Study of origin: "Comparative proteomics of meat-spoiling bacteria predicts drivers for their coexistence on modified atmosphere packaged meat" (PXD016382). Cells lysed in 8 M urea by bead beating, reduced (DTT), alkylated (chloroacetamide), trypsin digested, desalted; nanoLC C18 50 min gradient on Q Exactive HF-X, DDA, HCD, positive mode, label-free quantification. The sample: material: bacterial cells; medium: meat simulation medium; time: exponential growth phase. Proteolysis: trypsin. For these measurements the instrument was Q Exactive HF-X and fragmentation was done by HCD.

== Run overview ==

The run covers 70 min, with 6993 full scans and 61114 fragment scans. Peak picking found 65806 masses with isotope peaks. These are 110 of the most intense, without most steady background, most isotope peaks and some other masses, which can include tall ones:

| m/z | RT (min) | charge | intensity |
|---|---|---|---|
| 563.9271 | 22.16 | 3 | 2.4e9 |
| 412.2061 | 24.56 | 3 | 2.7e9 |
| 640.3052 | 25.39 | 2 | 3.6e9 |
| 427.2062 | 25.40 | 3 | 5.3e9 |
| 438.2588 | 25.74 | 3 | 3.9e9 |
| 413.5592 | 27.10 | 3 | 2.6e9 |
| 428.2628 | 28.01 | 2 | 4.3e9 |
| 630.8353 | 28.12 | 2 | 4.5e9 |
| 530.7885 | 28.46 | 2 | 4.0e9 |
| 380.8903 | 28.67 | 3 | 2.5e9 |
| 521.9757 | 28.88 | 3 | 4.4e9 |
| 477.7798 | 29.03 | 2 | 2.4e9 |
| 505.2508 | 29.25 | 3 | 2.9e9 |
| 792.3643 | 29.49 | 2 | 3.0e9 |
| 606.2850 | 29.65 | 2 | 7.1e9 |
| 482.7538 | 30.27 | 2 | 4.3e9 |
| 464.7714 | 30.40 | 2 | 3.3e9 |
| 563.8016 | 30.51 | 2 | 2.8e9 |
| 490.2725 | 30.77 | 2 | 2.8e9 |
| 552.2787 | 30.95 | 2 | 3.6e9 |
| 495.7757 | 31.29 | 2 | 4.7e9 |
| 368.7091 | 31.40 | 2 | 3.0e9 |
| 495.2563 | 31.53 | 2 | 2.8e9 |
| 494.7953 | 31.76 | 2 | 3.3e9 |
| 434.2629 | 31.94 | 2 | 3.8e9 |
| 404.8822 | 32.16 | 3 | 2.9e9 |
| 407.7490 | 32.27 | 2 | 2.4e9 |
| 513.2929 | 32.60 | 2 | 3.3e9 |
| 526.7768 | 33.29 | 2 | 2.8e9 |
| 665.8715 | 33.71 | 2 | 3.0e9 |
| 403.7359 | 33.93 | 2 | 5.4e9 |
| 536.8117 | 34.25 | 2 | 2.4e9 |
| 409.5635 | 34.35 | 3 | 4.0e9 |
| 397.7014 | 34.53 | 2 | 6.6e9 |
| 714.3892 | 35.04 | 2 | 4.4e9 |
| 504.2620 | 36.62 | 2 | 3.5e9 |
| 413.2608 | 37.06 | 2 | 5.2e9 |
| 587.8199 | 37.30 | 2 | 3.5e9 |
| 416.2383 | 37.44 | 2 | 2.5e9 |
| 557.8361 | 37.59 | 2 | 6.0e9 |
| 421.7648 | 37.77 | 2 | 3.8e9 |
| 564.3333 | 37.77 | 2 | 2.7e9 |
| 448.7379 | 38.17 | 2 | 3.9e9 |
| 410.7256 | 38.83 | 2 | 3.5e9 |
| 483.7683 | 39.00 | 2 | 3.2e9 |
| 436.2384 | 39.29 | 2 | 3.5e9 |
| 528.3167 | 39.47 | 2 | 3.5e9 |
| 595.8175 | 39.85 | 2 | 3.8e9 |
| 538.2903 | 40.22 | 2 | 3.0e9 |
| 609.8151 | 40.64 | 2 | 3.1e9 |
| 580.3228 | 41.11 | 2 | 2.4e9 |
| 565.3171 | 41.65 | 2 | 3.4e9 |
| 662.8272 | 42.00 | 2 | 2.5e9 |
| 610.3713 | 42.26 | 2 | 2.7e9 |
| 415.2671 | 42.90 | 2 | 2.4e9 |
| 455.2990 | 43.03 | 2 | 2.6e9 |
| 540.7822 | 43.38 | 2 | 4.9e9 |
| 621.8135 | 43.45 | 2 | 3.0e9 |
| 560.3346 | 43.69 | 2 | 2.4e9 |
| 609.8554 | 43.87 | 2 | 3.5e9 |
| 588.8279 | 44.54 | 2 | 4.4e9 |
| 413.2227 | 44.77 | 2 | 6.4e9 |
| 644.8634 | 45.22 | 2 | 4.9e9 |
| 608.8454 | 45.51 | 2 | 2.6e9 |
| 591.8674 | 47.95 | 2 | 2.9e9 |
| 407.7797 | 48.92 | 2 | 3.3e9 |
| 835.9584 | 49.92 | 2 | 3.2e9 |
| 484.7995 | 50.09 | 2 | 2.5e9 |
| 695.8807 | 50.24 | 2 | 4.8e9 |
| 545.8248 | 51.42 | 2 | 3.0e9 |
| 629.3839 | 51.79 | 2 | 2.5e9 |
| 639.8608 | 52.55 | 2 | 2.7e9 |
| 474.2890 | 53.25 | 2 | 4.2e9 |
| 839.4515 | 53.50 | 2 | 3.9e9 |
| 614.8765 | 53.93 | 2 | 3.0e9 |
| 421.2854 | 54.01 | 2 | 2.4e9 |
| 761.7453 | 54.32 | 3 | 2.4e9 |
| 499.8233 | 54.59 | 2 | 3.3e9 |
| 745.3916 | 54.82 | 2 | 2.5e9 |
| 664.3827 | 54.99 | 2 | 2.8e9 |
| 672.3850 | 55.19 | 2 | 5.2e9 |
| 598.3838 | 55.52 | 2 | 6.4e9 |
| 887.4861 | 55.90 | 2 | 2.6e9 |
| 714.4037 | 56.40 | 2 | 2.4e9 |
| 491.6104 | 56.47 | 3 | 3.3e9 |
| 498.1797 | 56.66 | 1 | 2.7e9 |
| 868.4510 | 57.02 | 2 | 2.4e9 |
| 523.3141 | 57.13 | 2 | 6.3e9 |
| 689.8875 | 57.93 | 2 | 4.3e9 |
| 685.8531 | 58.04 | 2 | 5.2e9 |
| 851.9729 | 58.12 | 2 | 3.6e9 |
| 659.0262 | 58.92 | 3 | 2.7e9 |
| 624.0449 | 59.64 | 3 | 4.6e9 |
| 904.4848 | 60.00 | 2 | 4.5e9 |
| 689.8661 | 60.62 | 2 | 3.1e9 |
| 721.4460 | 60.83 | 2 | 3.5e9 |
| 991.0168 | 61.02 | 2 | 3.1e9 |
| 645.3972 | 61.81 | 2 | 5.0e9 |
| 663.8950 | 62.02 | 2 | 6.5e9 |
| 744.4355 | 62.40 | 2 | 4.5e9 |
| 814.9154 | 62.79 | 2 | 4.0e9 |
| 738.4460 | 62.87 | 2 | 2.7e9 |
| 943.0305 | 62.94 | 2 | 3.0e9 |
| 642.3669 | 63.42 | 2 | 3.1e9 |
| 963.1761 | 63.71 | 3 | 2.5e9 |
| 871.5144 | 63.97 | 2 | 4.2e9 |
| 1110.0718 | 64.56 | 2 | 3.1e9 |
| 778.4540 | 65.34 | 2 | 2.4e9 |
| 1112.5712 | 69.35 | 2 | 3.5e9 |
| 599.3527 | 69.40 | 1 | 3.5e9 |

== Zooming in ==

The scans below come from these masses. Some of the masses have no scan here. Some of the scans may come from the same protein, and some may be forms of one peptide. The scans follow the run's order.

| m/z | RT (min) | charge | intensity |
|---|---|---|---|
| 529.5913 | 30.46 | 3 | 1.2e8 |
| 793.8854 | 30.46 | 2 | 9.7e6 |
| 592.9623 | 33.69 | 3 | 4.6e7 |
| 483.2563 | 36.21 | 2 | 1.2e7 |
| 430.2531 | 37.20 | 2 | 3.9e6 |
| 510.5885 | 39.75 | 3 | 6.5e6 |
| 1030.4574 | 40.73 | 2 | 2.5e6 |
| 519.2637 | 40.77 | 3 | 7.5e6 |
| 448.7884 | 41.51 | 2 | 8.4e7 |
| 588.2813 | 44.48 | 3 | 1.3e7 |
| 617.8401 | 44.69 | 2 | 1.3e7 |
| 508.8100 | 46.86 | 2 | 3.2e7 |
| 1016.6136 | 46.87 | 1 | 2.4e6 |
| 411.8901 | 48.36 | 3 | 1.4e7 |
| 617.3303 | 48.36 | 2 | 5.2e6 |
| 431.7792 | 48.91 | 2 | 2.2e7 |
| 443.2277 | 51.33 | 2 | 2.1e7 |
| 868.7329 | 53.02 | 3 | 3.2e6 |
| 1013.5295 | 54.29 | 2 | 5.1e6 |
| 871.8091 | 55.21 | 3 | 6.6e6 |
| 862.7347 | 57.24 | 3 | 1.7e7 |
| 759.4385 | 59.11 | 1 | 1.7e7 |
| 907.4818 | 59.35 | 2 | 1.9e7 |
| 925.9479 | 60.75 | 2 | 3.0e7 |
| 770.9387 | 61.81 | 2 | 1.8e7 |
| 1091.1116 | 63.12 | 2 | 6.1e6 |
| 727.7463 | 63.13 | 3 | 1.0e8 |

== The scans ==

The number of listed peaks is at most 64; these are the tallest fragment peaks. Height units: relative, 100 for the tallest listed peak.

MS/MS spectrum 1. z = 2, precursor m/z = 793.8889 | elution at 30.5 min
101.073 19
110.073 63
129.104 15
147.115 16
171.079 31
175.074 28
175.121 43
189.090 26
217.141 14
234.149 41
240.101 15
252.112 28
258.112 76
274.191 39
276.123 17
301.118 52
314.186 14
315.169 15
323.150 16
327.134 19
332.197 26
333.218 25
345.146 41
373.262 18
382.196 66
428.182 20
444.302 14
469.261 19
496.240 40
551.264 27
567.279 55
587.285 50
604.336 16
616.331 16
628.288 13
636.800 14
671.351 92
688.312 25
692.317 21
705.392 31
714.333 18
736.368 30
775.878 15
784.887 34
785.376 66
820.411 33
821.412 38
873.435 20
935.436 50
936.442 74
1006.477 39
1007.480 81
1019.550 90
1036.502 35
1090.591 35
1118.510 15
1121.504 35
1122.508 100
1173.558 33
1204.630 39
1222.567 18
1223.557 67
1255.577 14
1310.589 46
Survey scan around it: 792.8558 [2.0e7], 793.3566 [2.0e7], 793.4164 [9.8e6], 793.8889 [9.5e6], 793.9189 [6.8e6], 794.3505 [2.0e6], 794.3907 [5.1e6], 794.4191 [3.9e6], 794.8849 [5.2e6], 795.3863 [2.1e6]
Suggested sequence: DGQIHYQEFHQGK
Match confidence: 0.90
Other possibilities: -
From: DNA gyrase subunit B (gyrB, A0AAW8RA03)
Ion assignments:
| m/z | ion |
|---|---|
| 101.073 | imm(Q) |
| 110.073 | imm(H) |
| 129.104 | y1-H2O+ |
| 147.115 | y1+ |
| 301.118 | b3+ |
| 314.186 | y3-H2O+ |
| 315.169 | y3-NH3+ |
| 323.150 | int. HQG |
| 332.197 | y3+ |
| 469.261 | y4+ |
| 551.264 | b5+ |
| 587.285 | y9++ |
| 616.331 | y5+ |
| 628.288 | b10++ |
| 692.317 | b11++ |
| 714.333 | b6+ |
| 736.368 | y12++ |
| 785.376 | parent-NH3++ |
| 873.435 | y7+ |
| 1036.502 | y8+ |
| 1118.510 | b9+ |
| 1173.558 | y9+ |
| 1255.577 | b10+ |
Apparently also in the isolation window: SSTSTDANDTC(cam)AVVR (2+), giving b2+ 175.074, y1+ 175.121, y2+ 274.191, b3+ 276.123, y3+ 373.262, y4+ 444.302, y5+ 604.336, y7+ 820.411

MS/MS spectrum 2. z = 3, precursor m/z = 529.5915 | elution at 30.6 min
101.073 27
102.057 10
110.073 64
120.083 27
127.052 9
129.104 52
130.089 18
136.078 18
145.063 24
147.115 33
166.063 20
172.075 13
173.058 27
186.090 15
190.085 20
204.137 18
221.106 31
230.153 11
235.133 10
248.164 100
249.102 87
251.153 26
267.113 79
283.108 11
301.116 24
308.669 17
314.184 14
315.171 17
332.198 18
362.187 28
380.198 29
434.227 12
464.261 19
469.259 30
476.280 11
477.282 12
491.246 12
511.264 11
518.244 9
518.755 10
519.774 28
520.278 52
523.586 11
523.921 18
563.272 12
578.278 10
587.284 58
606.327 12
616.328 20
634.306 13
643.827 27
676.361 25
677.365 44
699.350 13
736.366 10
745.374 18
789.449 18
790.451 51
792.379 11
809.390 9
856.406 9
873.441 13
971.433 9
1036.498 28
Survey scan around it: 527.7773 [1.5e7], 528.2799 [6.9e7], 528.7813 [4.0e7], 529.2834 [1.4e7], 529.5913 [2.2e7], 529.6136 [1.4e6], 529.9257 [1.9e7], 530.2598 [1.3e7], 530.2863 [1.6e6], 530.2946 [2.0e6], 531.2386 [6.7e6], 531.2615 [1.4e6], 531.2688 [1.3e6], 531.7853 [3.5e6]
Same neutral mass as scan 1, at another charge and at about the same time. Recurring here: scan 1's y1+, y3+, y4+, y5+, y7+, y8+, y9++ and y12++.
Suggested sequence: DGQIHYQEFHQGK
Match confidence: 0.99
Other possibilities: -
From: DNA gyrase subunit B (gyrB, A0AAW8RA03)
Ion assignments:
| m/z | ion |
|---|---|
| 101.073 | imm(Q) |
| 102.057 | imm(E) |
| 110.073 | imm(H) |
| 120.083 | imm(F) |
| 129.104 | y1-H2O+ |
| 130.089 | y1-NH3+ |
| 136.078 | imm(Y) |
| 145.063 | a2+ |
| 147.115 | y1+ |
| 173.058 | b2+ |
| 204.137 | y2+ |
| 235.133 | y4++ |
| 283.108 | b3-H2O+ |
| 301.116 | b3+ |
| 308.669 | y5++ |
| 315.171 | y3-NH3+ |
| 332.198 | y3+ |
| 469.259 | y4+ |
| 491.246 | y12+++ |
| 518.755 | y8++ |
| 523.586 | parent-H2O+++ |
| 523.921 | parent-NH3+++ |
| 578.278 | y9-H2O++ |
| 587.284 | y9++ |
| 616.328 | y5+ |
| 643.827 | y10++ |
| 699.350 | y11-NH3++ |
| 736.366 | y12++ |
| 745.374 | y6+ |
| 856.406 | y7-NH3+ |
| 873.441 | y7+ |
| 971.433 | b8+ |
| 1036.498 | y8+ |
Apparently also in the isolation window: EHLAELDTK (2+), giving y2+ 248.164, b2+ 267.113, b3+ 380.198, y4+ 476.280, y6+ 676.361, y7+ 789.449

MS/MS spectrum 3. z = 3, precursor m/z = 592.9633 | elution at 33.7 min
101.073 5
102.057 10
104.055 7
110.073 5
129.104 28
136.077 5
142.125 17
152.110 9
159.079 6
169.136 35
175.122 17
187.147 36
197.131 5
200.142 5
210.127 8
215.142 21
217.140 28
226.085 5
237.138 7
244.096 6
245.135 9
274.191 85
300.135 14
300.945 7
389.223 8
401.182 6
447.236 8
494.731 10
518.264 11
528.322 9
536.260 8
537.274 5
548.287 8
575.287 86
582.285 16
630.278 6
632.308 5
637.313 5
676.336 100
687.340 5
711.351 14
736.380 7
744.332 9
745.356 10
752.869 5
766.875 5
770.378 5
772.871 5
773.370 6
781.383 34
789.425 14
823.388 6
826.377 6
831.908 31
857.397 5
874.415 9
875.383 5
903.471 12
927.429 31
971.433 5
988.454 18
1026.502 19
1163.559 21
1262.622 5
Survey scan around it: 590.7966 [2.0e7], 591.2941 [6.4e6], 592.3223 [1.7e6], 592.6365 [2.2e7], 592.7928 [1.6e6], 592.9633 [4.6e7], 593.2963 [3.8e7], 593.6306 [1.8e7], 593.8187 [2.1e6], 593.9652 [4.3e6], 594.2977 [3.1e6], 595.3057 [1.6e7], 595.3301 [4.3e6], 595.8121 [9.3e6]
Suggested sequence: LMKENEENLTGEDVR
Match confidence: 0.99
Other possibilities: -
From: DNA gyrase subunit B (gyrB, A0AAW8RA03)
Ion assignments:
| m/z | ion |
|---|---|
| 102.057 | imm(E) |
| 104.055 | imm(M) |
| 159.079 | int. TG |
| 175.122 | y1+ |
| 187.147 | int. LT-CO |
| 197.131 | int. LT-H2O |
| 215.142 | int. LT |
| 217.140 | a2+ |
| 226.085 | int. EN-H2O |
| 244.096 | int. EN |
| 245.135 | b2+ |
| 274.191 | y2+ |
| 389.223 | y3+ |
| 494.731 | b8++ |
| 518.264 | y4+ |
| 575.287 | y5+ |
| 676.336 | y6+ |
| 766.875 | y13++ |
| 789.425 | y7+ |
| 823.388 | y14-H2O++ |
| 874.415 | b7+ |
| 903.471 | y8+ |
| 971.433 | b8-NH3+ |
| 988.454 | b8+ |

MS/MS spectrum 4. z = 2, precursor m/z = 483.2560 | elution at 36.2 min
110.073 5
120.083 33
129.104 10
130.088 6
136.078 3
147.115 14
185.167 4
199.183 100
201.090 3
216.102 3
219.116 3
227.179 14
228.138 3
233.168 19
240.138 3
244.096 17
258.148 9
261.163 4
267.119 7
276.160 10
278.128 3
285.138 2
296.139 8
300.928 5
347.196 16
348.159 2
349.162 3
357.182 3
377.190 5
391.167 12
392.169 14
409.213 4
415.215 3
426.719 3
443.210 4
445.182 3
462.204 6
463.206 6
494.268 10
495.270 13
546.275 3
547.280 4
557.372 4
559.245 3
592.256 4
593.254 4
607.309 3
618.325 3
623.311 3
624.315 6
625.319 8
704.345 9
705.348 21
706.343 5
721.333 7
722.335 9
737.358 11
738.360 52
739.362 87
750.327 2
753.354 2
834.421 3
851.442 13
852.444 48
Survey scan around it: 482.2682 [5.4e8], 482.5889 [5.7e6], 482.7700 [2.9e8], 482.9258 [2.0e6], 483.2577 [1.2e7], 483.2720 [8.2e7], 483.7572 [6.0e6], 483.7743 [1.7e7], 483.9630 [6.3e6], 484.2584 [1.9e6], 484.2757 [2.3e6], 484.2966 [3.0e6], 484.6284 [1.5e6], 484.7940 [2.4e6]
Suggested sequence: LFSAHFDK with an M+1 precursor
Match confidence: 0.45
Other possibilities: -
From: DNA gyrase subunit B (gyrB, A0AAW8RA03), if the peptide is right
Ion assignments:
| m/z | ion |
|---|---|
| 110.073 | imm(H) |
| 120.083 | imm(F) |
| 129.104 | y1-H2O+ |
| 130.088 | y1-NH3+ |
| 147.115 | y1+ |
| 233.168 | a2+ |
| 261.163 | b2+ |
| 409.213 | y3+ |
| 546.275 | y4+ |
| 547.280 | y4+ isotope |
| 704.345 | y6+ |
| 705.348 | y6+ isotope |

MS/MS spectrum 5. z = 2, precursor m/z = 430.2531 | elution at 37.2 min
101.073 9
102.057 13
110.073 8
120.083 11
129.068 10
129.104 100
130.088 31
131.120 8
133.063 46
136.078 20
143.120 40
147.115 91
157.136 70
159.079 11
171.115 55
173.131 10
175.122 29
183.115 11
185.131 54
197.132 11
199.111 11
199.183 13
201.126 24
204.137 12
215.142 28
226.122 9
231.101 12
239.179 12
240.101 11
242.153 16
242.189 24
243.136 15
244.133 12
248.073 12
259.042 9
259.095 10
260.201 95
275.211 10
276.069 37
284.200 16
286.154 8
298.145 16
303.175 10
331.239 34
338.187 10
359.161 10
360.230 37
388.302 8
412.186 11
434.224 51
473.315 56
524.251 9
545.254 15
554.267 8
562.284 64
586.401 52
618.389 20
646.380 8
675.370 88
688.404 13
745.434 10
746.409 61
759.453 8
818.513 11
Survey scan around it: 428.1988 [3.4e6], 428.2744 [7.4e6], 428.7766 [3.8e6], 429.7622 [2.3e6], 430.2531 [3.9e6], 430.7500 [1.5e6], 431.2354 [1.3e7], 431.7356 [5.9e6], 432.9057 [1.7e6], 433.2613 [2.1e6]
Suggested sequence: LALQMQR
Match confidence: 0.99
Other possibilities: -
From: Na+/H+ antiporter (CKN69_12475, A0A2R8A1H5)
Ion assignments:
| m/z | ion |
|---|---|
| 101.073 | imm(Q) |
| 157.136 | a2+ |
| 175.122 | y1+ |
| 185.131 | b2+ |
| 286.154 | y2-NH3+ |
| 338.187 | y5++ |
| 434.224 | y3+ |
| 545.254 | y4-NH3+ |
| 562.284 | y4+ |
| 675.370 | y5+ |
| 746.409 | y6+ |

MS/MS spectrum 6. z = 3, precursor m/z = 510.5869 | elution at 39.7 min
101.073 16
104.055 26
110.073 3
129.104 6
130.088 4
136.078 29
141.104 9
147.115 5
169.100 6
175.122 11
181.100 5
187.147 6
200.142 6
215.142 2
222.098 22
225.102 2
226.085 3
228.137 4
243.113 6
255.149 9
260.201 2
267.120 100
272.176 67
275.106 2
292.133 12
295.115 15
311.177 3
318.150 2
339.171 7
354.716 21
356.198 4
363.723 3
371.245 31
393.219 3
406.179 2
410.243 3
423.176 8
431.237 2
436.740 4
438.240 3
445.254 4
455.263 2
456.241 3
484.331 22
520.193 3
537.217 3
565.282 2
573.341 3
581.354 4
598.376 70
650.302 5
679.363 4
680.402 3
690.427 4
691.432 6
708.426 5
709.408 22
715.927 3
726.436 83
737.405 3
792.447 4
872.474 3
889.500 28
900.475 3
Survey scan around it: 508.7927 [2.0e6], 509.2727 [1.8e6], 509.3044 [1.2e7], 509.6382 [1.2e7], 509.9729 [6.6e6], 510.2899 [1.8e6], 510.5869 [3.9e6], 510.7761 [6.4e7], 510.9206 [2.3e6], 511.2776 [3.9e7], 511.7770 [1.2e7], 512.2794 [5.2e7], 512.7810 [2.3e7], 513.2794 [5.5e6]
Suggested sequence: unassigned

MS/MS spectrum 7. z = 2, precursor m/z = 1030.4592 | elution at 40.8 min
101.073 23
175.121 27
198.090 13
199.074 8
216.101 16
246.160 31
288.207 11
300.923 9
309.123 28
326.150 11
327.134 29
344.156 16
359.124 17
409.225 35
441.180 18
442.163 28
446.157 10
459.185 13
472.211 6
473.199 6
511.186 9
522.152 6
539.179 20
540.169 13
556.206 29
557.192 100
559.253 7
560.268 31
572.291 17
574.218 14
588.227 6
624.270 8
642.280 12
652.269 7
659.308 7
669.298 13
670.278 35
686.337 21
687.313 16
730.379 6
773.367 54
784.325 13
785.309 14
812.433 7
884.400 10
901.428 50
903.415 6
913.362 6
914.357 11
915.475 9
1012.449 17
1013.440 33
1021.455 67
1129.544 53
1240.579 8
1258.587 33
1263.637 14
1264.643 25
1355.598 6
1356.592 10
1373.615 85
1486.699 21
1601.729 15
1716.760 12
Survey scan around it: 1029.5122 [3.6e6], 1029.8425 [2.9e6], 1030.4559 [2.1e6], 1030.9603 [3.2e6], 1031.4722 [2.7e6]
Suggested sequence: QSQDDIDEVEQSNYYAR
Match confidence: 0.99
Other possibilities: -
From: Na+/H+ antiporter (CKN69_12475, A0A2R8A1H5)
Ion assignments:
| m/z | ion |
|---|---|
| 101.073 | a1+ |
| 175.121 | y1+ |
| 198.090 | b2-H2O+ |
| 199.074 | b2-NH3+ |
| 216.101 | b2+ |
| 246.160 | y2+ |
| 326.150 | b3-H2O+ |
| 327.134 | b3-NH3+ |
| 359.124 | int. QDD |
| 409.225 | y3+ |
| 441.180 | b4-H2O+ |
| 442.163 | b4-NH3+ |
| 446.157 | int. SQDD |
| 459.185 | b4+ |
| 472.211 | int. QDDI |
| 556.206 | b5-H2O+ |
| 557.192 | b5-NH3+ |
| 572.291 | y4+ |
| 574.218 | b5+ |
| 669.298 | b6-H2O+ |
| 670.278 | b6-NH3+ |
| 686.337 | y5+ |
| 687.313 | y11++ |
| 773.367 | y6+ |
| 784.325 | b7-H2O+ |
| 785.309 | b7-NH3+ |
| 884.400 | y7-NH3+ |
| 901.428 | y7+ |
| 913.362 | b8-H2O+ |
| 914.357 | b8-NH3+ |
| 1013.440 | y8-NH3+ |
| 1021.455 | parent-H2O++ |
| 1129.544 | y9+ |
| 1240.579 | y10-H2O+ |
| 1258.587 | y10+ |
| 1355.598 | y11-H2O+ |
| 1356.592 | y11-NH3+ |
| 1373.615 | y11+ |
| 1486.699 | y12+ |
| 1601.729 | y13+ |
| 1716.760 | y14+ |

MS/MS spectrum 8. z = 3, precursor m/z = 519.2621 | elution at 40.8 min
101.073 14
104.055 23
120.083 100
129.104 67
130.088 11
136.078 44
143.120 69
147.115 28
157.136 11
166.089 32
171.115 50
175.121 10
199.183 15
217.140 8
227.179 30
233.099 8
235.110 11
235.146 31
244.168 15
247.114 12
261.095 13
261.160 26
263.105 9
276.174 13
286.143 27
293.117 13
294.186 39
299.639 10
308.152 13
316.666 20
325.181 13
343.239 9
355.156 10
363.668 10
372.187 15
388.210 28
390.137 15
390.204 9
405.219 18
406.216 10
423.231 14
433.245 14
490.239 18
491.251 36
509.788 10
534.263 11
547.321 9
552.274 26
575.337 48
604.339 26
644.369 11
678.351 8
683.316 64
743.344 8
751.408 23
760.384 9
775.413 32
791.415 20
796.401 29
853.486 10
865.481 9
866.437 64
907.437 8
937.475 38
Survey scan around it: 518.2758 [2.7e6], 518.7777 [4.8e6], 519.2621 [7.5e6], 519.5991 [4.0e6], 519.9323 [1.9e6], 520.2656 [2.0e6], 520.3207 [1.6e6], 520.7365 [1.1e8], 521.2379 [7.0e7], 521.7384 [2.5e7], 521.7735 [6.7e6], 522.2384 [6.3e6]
Suggested sequence: FKNNQQIMEEFK
Match confidence: 0.90
Other possibilities: -
From: Na+/H+ antiporter (CKN69_12475, A0A2R8A1H5)
Ion assignments:
| m/z | ion |
|---|---|
| 101.073 | imm(Q) |
| 104.055 | imm(M) |
| 120.083 | imm(F) |
| 129.104 | y1-H2O+ |
| 130.088 | y1-NH3+ |
| 147.115 | y1+ |
| 276.174 | b2+ |
| 294.186 | y2+ |
| 308.152 | b5-NH3++ |
| 316.666 | b5++ |
| 390.137 | int. MEE |
| 405.219 | y3-H2O+ |
| 423.231 | y3+ |
| 534.263 | y4-H2O+ |
| 552.274 | y4+ |
| 683.316 | y5+ |
| 760.384 | b6+ |
| 796.401 | y6+ |
| 907.437 | y7-NH3+ |
Apparently also in the isolation window: VADFLTENK (2+), giving b2+ 171.115, y2+ 261.160, b3+ 286.143, y3+ 390.204, y4+ 491.251, y5+ 604.339, y6+ 751.408, y7+ 866.437, y8+ 937.475

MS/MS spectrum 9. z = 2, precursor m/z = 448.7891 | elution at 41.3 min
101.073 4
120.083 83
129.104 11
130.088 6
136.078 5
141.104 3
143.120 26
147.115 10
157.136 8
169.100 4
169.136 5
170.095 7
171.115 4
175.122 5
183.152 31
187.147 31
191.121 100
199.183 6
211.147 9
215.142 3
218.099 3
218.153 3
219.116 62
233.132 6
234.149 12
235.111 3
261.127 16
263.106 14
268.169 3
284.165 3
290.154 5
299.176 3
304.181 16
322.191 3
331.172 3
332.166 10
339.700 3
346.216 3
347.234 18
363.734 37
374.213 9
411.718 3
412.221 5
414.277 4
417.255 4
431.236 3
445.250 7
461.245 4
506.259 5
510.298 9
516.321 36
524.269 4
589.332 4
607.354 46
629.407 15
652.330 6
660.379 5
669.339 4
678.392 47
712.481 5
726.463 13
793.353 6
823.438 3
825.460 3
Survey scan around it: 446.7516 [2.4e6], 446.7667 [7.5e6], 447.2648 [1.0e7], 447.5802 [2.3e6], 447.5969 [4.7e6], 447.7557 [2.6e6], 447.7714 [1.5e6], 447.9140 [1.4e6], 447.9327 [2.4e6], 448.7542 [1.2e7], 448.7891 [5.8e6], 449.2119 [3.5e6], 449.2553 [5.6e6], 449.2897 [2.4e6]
Suggested sequence: GIPIGIQAK
Match confidence: 0.99
Other possibilities: -
From: DNA gyrase subunit B (gyrB, A0AAW8RA03)
Ion assignments:
| m/z | ion |
|---|---|
| 101.073 | imm(Q) |
| 129.104 | y1-H2O+ |
| 130.088 | y1-NH3+ |
| 143.120 | a2+ |
| 147.115 | y1+ |
| 171.115 | b2+ |
| 218.153 | y2+ |
| 268.169 | b3+ |
| 346.216 | y3+ |
| 363.734 | y7++ |
| 516.321 | y5+ |
| 629.407 | y6+ |
| 726.463 | y7+ |
Apparently also in the isolation window: AFAPYLSK (2+), giving b2+ 219.116, y2+ 234.149, b3+ 290.154, y3+ 347.234, y4+ 510.298, y5+ 607.354, y6+ 678.392, y7+ 825.460

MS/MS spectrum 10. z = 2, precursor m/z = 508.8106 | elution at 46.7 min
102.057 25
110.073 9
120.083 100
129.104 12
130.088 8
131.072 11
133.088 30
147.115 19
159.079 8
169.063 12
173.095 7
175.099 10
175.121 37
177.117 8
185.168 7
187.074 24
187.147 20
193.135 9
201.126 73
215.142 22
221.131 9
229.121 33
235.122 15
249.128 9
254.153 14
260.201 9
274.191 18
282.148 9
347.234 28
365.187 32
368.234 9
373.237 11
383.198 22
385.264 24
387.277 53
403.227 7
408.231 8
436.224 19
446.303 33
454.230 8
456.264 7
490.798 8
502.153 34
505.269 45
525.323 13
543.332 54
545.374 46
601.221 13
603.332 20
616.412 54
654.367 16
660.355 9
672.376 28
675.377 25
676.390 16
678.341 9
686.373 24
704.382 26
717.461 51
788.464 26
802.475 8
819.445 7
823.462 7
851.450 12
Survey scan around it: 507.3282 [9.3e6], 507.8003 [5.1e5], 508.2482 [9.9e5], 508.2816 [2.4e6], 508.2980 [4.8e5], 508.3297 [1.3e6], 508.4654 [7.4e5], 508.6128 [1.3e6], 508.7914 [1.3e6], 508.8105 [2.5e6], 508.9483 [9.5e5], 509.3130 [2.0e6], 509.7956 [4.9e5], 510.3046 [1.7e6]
Suggested sequence: EGLTAVVSIK
Match confidence: 0.99
Other possibilities: -
From: DNA gyrase subunit B (gyrB, A0AAW8RA03)
Ion assignments:
| m/z | ion |
|---|---|
| 102.057 | a1+ |
| 129.104 | y1-H2O+ |
| 130.088 | y1-NH3+ |
| 147.115 | y1+ |
| 159.079 | a2+ |
| 169.063 | b2-H2O+ |
| 187.074 | b2+ |
| 260.201 | y2+ |
| 282.148 | b3-H2O+ |
| 347.234 | y3+ |
| 383.198 | b4-H2O+ |
| 446.303 | y4+ |
| 545.374 | y5+ |
| 616.412 | y6+ |
| 717.461 | y7+ |
Apparently also in the isolation window: IRDAFTFEGTPIR (3+), giving y1+ 175.121, y3+ 385.264, b4+ 456.264, y5+ 543.332, b5+ 603.332, y6+ 672.376, b6+ 704.382, y7+ 819.445, b7+ 851.450

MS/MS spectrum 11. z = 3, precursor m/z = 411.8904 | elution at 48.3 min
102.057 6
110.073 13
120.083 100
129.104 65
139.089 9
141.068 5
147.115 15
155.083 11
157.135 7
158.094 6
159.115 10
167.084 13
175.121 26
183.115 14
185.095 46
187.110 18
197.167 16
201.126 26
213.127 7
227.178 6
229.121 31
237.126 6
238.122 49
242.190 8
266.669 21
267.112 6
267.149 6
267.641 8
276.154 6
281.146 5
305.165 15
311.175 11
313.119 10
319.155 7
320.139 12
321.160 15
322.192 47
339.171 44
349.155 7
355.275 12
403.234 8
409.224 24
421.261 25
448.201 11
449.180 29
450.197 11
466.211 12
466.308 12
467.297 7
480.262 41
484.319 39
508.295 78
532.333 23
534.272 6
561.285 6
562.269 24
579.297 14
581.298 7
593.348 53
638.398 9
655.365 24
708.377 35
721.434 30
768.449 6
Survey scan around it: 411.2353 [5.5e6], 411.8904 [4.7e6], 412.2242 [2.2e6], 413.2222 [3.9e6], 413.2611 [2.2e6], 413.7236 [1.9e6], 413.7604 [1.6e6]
Suggested sequence: QAHELFSVFR
Match confidence: 0.99
Other possibilities: -
From: Na+/H+ antiporter (CKN69_12475, A0A2R8A1H5)
Ion assignments:
| m/z | ion |
|---|---|
| 102.057 | imm(E) |
| 110.073 | imm(H) |
| 120.083 | imm(F) |
| 158.094 | y1-NH3+ |
| 175.121 | y1+ |
| 281.146 | b5-H2O++ |
| 305.165 | y2-NH3+ |
| 319.155 | b3-H2O+ |
| 320.139 | b3-NH3+ |
| 322.192 | y2+ |
| 421.261 | y3+ |
| 448.201 | b4-H2O+ |
| 449.180 | b4-NH3+ |
| 466.211 | b4+ |
| 508.295 | y4+ |
| 561.285 | b5-H2O+ |
| 562.269 | b5-NH3+ |
| 579.297 | b5+ |
| 655.365 | y5+ |
| 768.449 | y6+ |
Apparently also in the isolation window: LDLASFR (2+), giving b2+ 229.121, y3+ 409.224, y4+ 480.262, y5+ 593.348, y6+ 708.377

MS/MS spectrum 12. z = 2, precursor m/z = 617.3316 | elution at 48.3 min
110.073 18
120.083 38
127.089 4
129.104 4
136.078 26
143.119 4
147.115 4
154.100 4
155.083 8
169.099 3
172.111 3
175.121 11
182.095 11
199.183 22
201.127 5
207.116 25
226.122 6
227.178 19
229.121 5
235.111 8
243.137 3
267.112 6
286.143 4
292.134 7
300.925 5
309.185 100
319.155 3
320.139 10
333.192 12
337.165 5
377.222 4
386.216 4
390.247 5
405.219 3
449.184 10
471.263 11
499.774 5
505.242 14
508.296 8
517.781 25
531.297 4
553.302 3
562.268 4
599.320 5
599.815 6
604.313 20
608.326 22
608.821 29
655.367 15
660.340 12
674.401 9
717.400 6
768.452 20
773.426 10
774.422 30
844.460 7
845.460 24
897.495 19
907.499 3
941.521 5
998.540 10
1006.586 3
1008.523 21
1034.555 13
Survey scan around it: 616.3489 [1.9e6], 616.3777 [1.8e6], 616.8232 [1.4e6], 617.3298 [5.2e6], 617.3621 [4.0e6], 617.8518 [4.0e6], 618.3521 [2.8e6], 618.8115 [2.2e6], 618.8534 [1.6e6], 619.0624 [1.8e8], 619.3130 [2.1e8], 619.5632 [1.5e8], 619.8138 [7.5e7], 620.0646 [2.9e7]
The same neutral mass as scan 11, at another charge and at about the same time. The peaks in common include scan 11's y1+, y4+, y5+ and y6+.
Suggested sequence: QAHELFSVFR
Match confidence: 0.99
Other possibilities: -
From: Na+/H+ antiporter (CKN69_12475, A0A2R8A1H5)
Ion assignments:
| m/z | ion |
|---|---|
| 110.073 | imm(H) |
| 120.083 | imm(F) |
| 172.111 | a2+ |
| 175.121 | y1+ |
| 182.095 | b2-H2O+ |
| 319.155 | b3-H2O+ |
| 320.139 | b3-NH3+ |
| 337.165 | b3+ |
| 449.184 | b4-NH3+ |
| 508.296 | y4+ |
| 517.781 | y8++ |
| 553.302 | y9++ |
| 562.268 | b5-NH3+ |
| 608.326 | parent-H2O++ |
| 608.821 | parent-NH3++ |
| 655.367 | y5+ |
| 768.452 | y6+ |
| 897.495 | y7+ |
| 1034.555 | y8+ |
Apparently also in the isolation window: LLYAGIVGDTGR (2+), giving b2+ 227.178, y3+ 333.192, b3+ 390.247, y5+ 505.242, y6+ 604.313, y7+ 717.400, y8+ 774.422, y9+ 845.460, y10+ 1008.523

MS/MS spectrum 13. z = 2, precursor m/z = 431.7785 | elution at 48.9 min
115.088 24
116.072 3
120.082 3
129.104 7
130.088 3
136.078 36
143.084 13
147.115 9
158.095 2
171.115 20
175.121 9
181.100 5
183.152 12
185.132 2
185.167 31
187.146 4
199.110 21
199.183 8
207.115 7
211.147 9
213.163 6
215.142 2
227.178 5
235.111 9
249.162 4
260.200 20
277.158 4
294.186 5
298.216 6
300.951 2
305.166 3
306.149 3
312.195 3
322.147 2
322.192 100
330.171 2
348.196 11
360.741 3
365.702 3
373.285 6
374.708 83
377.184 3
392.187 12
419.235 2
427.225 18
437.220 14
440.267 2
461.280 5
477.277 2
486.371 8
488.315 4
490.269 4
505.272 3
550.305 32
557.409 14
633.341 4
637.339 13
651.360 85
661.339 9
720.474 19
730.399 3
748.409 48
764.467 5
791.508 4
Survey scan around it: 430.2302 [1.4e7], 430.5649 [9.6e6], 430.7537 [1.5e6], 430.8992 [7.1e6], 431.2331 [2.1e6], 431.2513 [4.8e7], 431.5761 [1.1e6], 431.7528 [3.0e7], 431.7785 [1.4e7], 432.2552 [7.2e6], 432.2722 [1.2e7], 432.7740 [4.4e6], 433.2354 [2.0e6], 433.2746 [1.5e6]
Suggested sequence: AAYALLLK
Match confidence: 0.99
Other possibilities: -
From: Na+/H+ antiporter (CKN69_12475, A0A2R8A1H5)
Ion assignments:
| m/z | ion |
|---|---|
| 115.088 | a2+ |
| 129.104 | y1-H2O+ |
| 130.088 | y1-NH3+ |
| 136.078 | imm(Y) |
| 143.084 | b2+ |
| 147.115 | y1+ |
| 260.200 | y2+ |
| 298.216 | int. ALL |
| 306.149 | b3+ |
| 348.196 | int. YAL |
| 360.741 | y6++ |
| 373.285 | y3+ |
| 377.184 | b4+ |
| 419.235 | int. AYAL |
| 461.280 | int. YALL |
| 486.371 | y4+ |
| 490.269 | b5+ |
| 557.409 | y5+ |
| 720.474 | y6+ |
| 791.508 | y7+ |
Apparently also in the isolation window: IPTLDFR (2+), giving y1+ 175.121, b2+ 211.147, b3+ 312.195, y2+ 322.192, y3+ 437.220, y4+ 550.305, y6+ 748.409

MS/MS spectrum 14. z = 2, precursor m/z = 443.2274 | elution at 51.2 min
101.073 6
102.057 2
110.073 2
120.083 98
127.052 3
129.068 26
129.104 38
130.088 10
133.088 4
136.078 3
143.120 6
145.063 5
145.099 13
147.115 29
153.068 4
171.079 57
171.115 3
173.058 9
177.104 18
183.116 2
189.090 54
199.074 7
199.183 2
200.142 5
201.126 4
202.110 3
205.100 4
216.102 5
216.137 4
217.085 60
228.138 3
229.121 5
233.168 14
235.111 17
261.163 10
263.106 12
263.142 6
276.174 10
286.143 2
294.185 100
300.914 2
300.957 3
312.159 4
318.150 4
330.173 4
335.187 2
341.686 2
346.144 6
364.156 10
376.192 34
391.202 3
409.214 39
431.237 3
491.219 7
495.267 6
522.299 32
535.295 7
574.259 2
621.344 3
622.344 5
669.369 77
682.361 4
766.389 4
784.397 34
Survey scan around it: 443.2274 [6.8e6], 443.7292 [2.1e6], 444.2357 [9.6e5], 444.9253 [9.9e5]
Suggested sequence: TDFLDFK
Match confidence: 0.99
Other possibilities: -
From: Na+/H+ antiporter (CKN69_12475, A0A2R8A1H5)
Ion assignments:
| m/z | ion |
|---|---|
| 120.083 | imm(F) |
| 129.104 | y1-H2O+ |
| 130.088 | y1-NH3+ |
| 147.115 | y1+ |
| 189.090 | a2+ |
| 199.074 | b2-H2O+ |
| 201.126 | int. LD-CO |
| 217.085 | b2+ |
| 229.121 | int. LD |
| 233.168 | int. FL-CO |
| 235.111 | int. DF-CO |
| 261.163 | int. FL |
| 263.106 | int. DF |
| 276.174 | y2-H2O+ |
| 294.185 | y2+ |
| 335.187 | y5++ |
| 346.144 | b3-H2O+ |
| 364.156 | b3+ |
| 376.192 | int. DFL |
| 391.202 | y3-H2O+ |
| 409.214 | y3+ |
| 491.219 | int. DFLD |
| 522.299 | y4+ |
| 574.259 | b5-H2O+ |
| 669.369 | y5+ |
| 766.389 | y6-H2O+ |
| 784.397 | y6+ |

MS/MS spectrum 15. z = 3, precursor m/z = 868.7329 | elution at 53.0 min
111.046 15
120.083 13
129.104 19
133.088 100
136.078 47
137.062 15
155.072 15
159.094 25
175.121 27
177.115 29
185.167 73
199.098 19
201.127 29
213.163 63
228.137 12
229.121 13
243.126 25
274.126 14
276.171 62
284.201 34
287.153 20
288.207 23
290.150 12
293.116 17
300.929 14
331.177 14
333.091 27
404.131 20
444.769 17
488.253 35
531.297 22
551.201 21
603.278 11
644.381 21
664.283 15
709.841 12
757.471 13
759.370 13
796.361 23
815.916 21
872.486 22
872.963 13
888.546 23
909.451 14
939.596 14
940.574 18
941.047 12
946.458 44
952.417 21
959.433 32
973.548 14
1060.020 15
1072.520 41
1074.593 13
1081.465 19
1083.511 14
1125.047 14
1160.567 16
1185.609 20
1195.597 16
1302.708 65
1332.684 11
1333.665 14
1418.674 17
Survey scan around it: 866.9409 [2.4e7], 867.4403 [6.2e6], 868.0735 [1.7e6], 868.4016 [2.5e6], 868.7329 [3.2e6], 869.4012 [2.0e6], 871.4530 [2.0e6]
Suggested sequence: YKGLGEMDAEQLWETTM(ox)DPESR with an M+2 precursor
Match confidence: 0.60
Other possibilities: -
From: DNA gyrase subunit B (gyrB, A0AAW8RA03), if the peptide is right
Ion assignments:
| m/z | ion |
|---|---|
| 136.078 | imm(Y) |
| 159.094 | imm(W) |
| 175.121 | y1+ |
| 331.177 | b3-H2O+ |
| 488.253 | y4+ |
| 603.278 | y5+ |
| 952.417 | y8+ |
| 1081.465 | y9+ |

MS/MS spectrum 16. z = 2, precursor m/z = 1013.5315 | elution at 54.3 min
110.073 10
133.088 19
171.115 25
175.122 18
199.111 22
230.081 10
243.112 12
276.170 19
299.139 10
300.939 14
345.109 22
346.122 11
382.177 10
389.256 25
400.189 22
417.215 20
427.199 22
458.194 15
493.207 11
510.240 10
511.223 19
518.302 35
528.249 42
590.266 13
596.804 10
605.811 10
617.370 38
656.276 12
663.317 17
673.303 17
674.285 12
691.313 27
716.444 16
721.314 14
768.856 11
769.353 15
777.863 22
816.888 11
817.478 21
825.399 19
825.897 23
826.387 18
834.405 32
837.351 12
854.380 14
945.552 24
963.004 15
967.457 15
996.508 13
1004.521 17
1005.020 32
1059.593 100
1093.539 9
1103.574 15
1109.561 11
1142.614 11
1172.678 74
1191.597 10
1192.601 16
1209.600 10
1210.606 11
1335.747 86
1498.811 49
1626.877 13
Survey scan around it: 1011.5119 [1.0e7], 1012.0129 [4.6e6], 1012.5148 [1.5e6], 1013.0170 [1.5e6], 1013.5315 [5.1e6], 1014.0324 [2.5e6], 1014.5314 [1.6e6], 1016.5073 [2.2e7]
Suggested sequence: TPSNQYYINQTVVELTR
Match confidence: 0.99
Other possibilities: -
From: Na+/H+ antiporter (CKN69_12475, A0A2R8A1H5)
Ion assignments:
| m/z | ion |
|---|---|
| 171.115 | a2+ |
| 175.122 | y1+ |
| 199.111 | b2+ |
| 243.112 | int. NQ |
| 276.170 | y2+ |
| 299.139 | int. PSN |
| 382.177 | b4-H2O+ |
| 389.256 | y3+ |
| 400.189 | b4+ |
| 427.199 | int. PSNQ |
| 510.240 | b5-H2O+ |
| 511.223 | b5-NH3+ |
| 518.302 | y4+ |
| 528.249 | b5+ |
| 590.266 | int. PSNQY |
| 617.370 | y5+ |
| 663.317 | a6+ |
| 673.303 | b6-H2O+ |
| 674.285 | b6-NH3+ |
| 691.313 | b6+ |
| 716.444 | y6+ |
| 826.387 | a7+ |
| 837.351 | b7-NH3+ |
| 854.380 | b7+ |
| 945.552 | y8+ |
| 963.004 | y16++ |
| 967.457 | b8+ |
| 1004.521 | parent-H2O++ |
| 1005.020 | parent-NH3++ |
| 1059.593 | y9+ |
| 1172.678 | y10+ |
| 1335.747 | y11+ |
| 1498.811 | y12+ |
| 1626.877 | y13+ |

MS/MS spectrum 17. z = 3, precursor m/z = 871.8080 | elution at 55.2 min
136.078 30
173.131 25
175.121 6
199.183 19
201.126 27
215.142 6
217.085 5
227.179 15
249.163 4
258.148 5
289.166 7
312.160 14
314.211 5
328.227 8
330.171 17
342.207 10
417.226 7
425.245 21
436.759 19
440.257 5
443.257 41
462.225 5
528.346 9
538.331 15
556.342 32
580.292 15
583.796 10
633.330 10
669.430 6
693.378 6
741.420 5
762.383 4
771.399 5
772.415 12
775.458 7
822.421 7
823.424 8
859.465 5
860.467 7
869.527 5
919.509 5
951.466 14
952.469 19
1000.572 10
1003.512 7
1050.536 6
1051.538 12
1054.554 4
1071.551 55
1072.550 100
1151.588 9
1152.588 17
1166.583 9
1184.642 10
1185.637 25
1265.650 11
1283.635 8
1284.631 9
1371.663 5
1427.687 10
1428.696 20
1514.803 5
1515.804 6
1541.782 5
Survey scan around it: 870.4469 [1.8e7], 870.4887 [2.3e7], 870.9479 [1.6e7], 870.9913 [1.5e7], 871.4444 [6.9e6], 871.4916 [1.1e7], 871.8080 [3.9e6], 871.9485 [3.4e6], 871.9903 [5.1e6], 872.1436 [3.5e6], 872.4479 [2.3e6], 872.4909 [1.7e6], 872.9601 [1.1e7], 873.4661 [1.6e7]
Suggested sequence: YMRPVVEAGYVYIAQPPLYQVR with an M+1 precursor
Match confidence: 0.90
Other possibilities: -
From: DNA gyrase subunit B (gyrB, A0AAW8RA03)
Ion assignments:
| m/z | ion |
|---|---|
| 136.078 | imm(Y) |
| 175.121 | y1+ |
| 436.759 | y7++ |
| 583.796 | b10++ |
| 633.330 | b11++ |
| 771.399 | b13++ |
| 775.458 | y6+ |
| 1000.572 | y8+ |
| 1003.512 | b9+ |
| 1166.583 | b10+ |
| 1265.650 | b11+ |

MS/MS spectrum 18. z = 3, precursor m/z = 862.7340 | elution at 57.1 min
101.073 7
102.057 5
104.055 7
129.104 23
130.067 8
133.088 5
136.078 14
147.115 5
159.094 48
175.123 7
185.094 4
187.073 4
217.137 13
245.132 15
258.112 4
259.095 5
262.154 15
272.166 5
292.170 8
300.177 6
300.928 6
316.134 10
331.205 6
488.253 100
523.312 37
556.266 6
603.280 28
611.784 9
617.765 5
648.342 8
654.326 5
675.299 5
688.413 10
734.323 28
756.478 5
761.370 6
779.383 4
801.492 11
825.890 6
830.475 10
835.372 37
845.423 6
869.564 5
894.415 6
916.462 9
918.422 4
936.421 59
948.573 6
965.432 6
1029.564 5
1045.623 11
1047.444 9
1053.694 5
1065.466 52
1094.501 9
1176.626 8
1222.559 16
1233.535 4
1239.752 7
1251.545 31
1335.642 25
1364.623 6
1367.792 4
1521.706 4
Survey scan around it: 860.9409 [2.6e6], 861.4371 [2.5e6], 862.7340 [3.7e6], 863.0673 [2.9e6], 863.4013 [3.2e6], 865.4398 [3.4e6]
Suggested sequence: YKGLGEMDAEQLWETTMDPESR
Match confidence: 0.99
Other possibilities: -
From: DNA gyrase subunit B (gyrB, A0AAW8RA03)
Ion assignments:
| m/z | ion |
|---|---|
| 101.073 | imm(Q) |
| 102.057 | imm(E) |
| 104.055 | imm(M) |
| 136.078 | imm(Y) |
| 159.094 | imm(W) |
| 175.123 | y1+ |
| 187.073 | int. GE |
| 245.132 | y2-NH3+ |
| 258.112 | int. EQ |
| 262.154 | y2+ |
| 292.170 | b2+ |
| 300.177 | int. LW |
| 316.134 | int. WE |
| 488.253 | y4+ |
| 603.280 | y5+ |
| 611.784 | b11++ |
| 617.765 | y10-NH3++ |
| 648.342 | b6+ |
| 734.323 | y6+ |
| 761.370 | b13++ |
| 779.383 | b7+ |
| 825.890 | b14++ |
| 835.372 | y7+ |
| 894.415 | b8+ |
| 918.422 | b16-NH3++ |
| 936.421 | y8+ |
| 1047.444 | y9-H2O+ |
| 1065.466 | y9+ |
| 1094.501 | b10+ |
| 1222.559 | b11+ |
| 1233.535 | y10-H2O+ |
| 1251.545 | y10+ |
| 1335.642 | b12+ |
| 1364.623 | y11+ |
| 1521.706 | b13+ |

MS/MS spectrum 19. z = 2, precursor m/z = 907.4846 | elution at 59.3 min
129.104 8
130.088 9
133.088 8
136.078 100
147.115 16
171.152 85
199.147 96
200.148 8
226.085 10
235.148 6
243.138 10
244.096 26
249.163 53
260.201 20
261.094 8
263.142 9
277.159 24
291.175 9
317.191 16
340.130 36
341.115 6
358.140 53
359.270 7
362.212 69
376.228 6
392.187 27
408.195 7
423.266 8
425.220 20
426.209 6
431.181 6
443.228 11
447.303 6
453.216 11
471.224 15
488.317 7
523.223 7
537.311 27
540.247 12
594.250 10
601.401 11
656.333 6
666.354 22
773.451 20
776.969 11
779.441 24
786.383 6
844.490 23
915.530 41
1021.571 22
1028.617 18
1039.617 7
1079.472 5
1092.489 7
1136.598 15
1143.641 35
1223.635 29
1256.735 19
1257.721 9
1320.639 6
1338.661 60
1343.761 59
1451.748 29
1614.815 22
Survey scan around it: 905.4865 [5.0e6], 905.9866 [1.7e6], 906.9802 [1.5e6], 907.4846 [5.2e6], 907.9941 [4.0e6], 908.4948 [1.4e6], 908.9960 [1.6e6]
Suggested sequence: VVYLDSDLELENYLK with an M+1 precursor
Match confidence: 0.99
Other possibilities: -
From: DNA gyrase subunit B (gyrB, A0AAW8RA03)
Ion assignments:
| m/z | ion |
|---|---|
| 129.104 | y1-H2O+ |
| 130.088 | y1-NH3+ |
| 136.078 | imm(Y) |
| 147.115 | y1+ |
| 171.152 | a2+ |
| 199.147 | b2+ |
| 200.148 | b2+ isotope |
| 226.085 | int. EN-H2O |
| 235.148 | int. VY-CO |
| 243.138 | int. LE |
| 244.096 | int. EN |
| 249.163 | int. YL-CO |
| 260.201 | y2+ |
| 263.142 | int. VY |
| 277.159 | int. YL |
| 362.212 | b3+ |
| 376.228 | int. VYL |
| 392.187 | int. YLD |
| 423.266 | y3+ |
| 431.181 | int. LDSD |
| 537.311 | y4+ |
| 666.354 | y5+ |
| 779.441 | y6+ |
| 1021.571 | y8+ |
| 1136.598 | y9+ |
| 1223.635 | y10+ |
| 1320.639 | y11-H2O+ |
| 1338.661 | y11+ |
| 1451.748 | y12+ |
| 1614.815 | y13+ |

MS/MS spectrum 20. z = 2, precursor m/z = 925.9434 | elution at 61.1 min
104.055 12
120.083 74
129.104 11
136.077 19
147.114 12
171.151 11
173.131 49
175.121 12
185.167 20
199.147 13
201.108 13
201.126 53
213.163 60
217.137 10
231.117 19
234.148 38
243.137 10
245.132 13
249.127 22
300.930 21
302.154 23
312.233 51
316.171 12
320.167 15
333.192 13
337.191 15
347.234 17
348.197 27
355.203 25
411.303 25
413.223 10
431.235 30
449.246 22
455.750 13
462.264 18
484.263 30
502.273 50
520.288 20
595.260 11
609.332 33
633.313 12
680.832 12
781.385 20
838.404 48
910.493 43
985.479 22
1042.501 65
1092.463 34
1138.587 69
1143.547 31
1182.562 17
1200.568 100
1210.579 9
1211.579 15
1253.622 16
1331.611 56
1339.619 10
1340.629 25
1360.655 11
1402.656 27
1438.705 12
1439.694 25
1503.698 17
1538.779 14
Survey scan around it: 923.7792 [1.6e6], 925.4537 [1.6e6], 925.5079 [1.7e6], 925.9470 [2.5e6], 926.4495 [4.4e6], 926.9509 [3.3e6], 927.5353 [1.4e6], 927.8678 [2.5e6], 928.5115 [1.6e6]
Suggested sequence: SLFTAMGTGFGGDFDISK
Match confidence: 0.90
Other possibilities: -
From: DNA gyrase subunit B (gyrB, A0AAW8RA03)
Ion assignments:
| m/z | ion |
|---|---|
| 104.055 | imm(M) |
| 120.083 | imm(F) |
| 129.104 | y1-H2O+ |
| 147.114 | y1+ |
| 173.131 | a2+ |
| 201.126 | b2+ |
| 231.117 | int. FT-H2O |
| 234.148 | y2+ |
| 249.127 | int. FT |
| 302.154 | int. FTA-H2O |
| 320.167 | int. FTA |
| 347.234 | y3+ |
| 348.197 | b3+ |
| 431.235 | b4-H2O+ |
| 449.246 | b4+ |
| 462.264 | y4+ |
| 502.273 | b5-H2O+ |
| 520.288 | b5+ |
| 609.332 | y5+ |
| 633.313 | b6-H2O+ |
| 781.385 | y7+ |
| 838.404 | y8+ |
| 985.479 | y9+ |
| 1042.501 | y10+ |
| 1143.547 | y11+ |
| 1182.562 | y12-H2O+ |
| 1200.568 | y12+ |
| 1331.611 | y13+ |
| 1402.656 | y14+ |
| 1503.698 | y15+ |
Apparently also in the isolation window: VLVVVEDTNDFATLSAR (2+), giving y1+ 175.121, b2+ 213.163, b3+ 312.233, y3+ 333.192, b4+ 411.303, y11+ 1210.579, y13+ 1438.705

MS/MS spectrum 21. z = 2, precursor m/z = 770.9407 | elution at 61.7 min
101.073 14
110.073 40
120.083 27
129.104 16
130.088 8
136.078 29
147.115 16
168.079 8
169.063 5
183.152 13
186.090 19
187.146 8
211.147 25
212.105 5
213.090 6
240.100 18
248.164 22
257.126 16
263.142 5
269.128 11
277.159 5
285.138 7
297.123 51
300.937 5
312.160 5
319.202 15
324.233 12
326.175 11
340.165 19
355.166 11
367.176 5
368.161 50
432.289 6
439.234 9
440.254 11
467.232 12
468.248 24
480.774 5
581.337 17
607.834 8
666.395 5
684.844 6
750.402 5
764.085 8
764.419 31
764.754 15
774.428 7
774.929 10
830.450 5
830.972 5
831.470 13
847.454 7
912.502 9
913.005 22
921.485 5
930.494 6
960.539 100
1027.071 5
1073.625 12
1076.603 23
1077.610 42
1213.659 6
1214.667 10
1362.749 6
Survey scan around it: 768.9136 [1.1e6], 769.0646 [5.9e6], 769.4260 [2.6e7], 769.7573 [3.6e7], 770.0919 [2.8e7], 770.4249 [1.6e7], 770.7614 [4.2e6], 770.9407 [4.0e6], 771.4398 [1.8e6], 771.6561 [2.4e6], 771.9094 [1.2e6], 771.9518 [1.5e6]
Suggested sequence: AADPIIPLSLFNNR
Match confidence: 0.90
Other possibilities: -
From: MFS transporter (CKN69_02220, A0A2R8A212)
Ion assignments:
| m/z | ion |
|---|---|
| 120.083 | imm(F) |
| 240.100 | b3-H2O+ |
| 324.233 | int. PII |
| 326.175 | int. DPI |
| 355.166 | b4+ |
| 440.254 | a5+ |
| 468.248 | b5+ |
| 480.774 | y8++ |
| 581.337 | b6+ |
| 750.402 | y6+ |
| 960.539 | y8+ |
| 1073.625 | y9+ |

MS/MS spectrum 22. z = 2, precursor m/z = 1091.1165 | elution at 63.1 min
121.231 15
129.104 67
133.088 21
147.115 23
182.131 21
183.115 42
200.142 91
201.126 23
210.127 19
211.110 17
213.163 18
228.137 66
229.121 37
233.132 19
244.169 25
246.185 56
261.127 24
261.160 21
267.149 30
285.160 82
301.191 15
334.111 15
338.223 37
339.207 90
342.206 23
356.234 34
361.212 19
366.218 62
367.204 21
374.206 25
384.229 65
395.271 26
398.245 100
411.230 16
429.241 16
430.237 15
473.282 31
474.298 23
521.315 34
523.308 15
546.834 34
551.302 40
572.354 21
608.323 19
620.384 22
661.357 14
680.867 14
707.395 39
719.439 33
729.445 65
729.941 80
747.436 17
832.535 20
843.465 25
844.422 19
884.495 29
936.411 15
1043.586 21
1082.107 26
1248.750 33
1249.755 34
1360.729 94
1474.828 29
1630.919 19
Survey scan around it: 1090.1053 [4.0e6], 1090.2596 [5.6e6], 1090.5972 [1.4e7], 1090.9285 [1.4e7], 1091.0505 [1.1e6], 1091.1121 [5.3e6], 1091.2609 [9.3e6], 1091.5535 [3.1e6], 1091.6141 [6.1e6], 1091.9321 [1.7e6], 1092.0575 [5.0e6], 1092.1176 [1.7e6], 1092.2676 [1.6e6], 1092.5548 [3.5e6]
Suggested sequence: VSGGLHGVGSSVVNALSSVLDVK
Match confidence: 0.90
Other possibilities: -
From: DNA gyrase subunit B (gyrB, A0AAW8RA03)
Ion assignments:
| m/z | ion |
|---|---|
| 129.104 | y1-H2O+ |
| 147.115 | y1+ |
| 246.185 | y2+ |
| 361.212 | y3+ |
| 474.298 | y4+ |
| 523.308 | a6+ |
| 551.302 | b6+ |
| 608.323 | b7+ |
| 661.357 | b15++ |
| 707.395 | b8+ |
| 747.436 | y7+ |
| 884.495 | y18++ |
| 1082.107 | parent-H2O++ |
| 1474.828 | y15+ |
| 1630.919 | y17+ |
Apparently also in the isolation window: DLISMDFPGYSIGGLSVGEPK (2+), giving b2+ 229.121, y2+ 244.169, b3+ 342.206, b4+ 429.241, y4+ 430.237, y9+ 843.465, y11+ 1043.586, y14+ 1360.729

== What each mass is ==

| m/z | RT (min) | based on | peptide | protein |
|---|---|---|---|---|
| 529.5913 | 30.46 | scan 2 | DGQIHYQEFHQGK | gyrB |
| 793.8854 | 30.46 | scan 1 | DGQIHYQEFHQGK | gyrB |
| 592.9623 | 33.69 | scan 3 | LMKENEENLTGEDVR | gyrB |
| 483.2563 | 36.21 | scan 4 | LFSAHFDK with an M+1 precursor (only a guess) | gyrB, if the peptide is right |
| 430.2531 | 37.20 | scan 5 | LALQMQR | Na+/H+ antiporter (A0A2R8A1H5) |
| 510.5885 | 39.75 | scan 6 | unlabelled | - |
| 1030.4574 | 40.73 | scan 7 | QSQDDIDEVEQSNYYAR | Na+/H+ antiporter (A0A2R8A1H5) |
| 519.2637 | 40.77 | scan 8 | FKNNQQIMEEFK | Na+/H+ antiporter (A0A2R8A1H5) |
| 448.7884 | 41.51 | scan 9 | GIPIGIQAK | gyrB |
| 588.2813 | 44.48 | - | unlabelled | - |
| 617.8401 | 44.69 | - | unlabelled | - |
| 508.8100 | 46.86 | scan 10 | EGLTAVVSIK | gyrB |
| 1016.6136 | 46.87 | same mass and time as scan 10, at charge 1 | EGLTAVVSIK | gyrB |
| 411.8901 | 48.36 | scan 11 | QAHELFSVFR | Na+/H+ antiporter (A0A2R8A1H5) |
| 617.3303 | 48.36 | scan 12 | QAHELFSVFR | Na+/H+ antiporter (A0A2R8A1H5) |
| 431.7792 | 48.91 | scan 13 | AAYALLLK | Na+/H+ antiporter (A0A2R8A1H5) |
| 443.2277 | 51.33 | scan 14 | TDFLDFK | Na+/H+ antiporter (A0A2R8A1H5) |
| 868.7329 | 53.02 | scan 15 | YKGLGEMDAEQLWETTM(ox)DPESR with an M+2 precursor (uncertain) | gyrB, if the peptide is right |
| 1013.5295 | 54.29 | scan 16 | TPSNQYYINQTVVELTR | Na+/H+ antiporter (A0A2R8A1H5) |
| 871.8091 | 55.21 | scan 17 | YMRPVVEAGYVYIAQPPLYQVR with an M+1 precursor | gyrB |
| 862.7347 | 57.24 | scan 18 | YKGLGEMDAEQLWETTMDPESR | gyrB |
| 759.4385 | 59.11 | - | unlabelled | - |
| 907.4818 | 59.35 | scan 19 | VVYLDSDLELENYLK with an M+1 precursor | gyrB |
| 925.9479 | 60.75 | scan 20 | SLFTAMGTGFGGDFDISK | gyrB |
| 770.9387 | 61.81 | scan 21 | AADPIIPLSLFNNR | MFS transporter (A0A2R8A212) |
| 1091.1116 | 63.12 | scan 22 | VSGGLHGVGSSVVNALSSVLDVK | gyrB |
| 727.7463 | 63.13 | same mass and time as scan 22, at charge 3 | VSGGLHGVGSSVVNALSSVLDVK | gyrB |

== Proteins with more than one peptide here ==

- Scans 1, 2, 3, 9, 10, 17, 18, 19, 20 and 22: 9 peptides of DNA gyrase subunit B (gyrB, A0AAW8RA03). These scans cover residues 86-94, 120-142, 146-158, 313-337, 480-497, 527-548, 553-567 and 580-601 of its 645 residues. Scans 4 and 15 may belong here too.
- Scans 5, 7, 8, 11, 12, 13, 14 and 16: 7 peptides of Na+/H+ antiporter (CKN69_12475, A0A2R8A1H5). These scans cover residues 440-454, 465-481, 526-535, 579-590 and 629-652 of its 689 residues.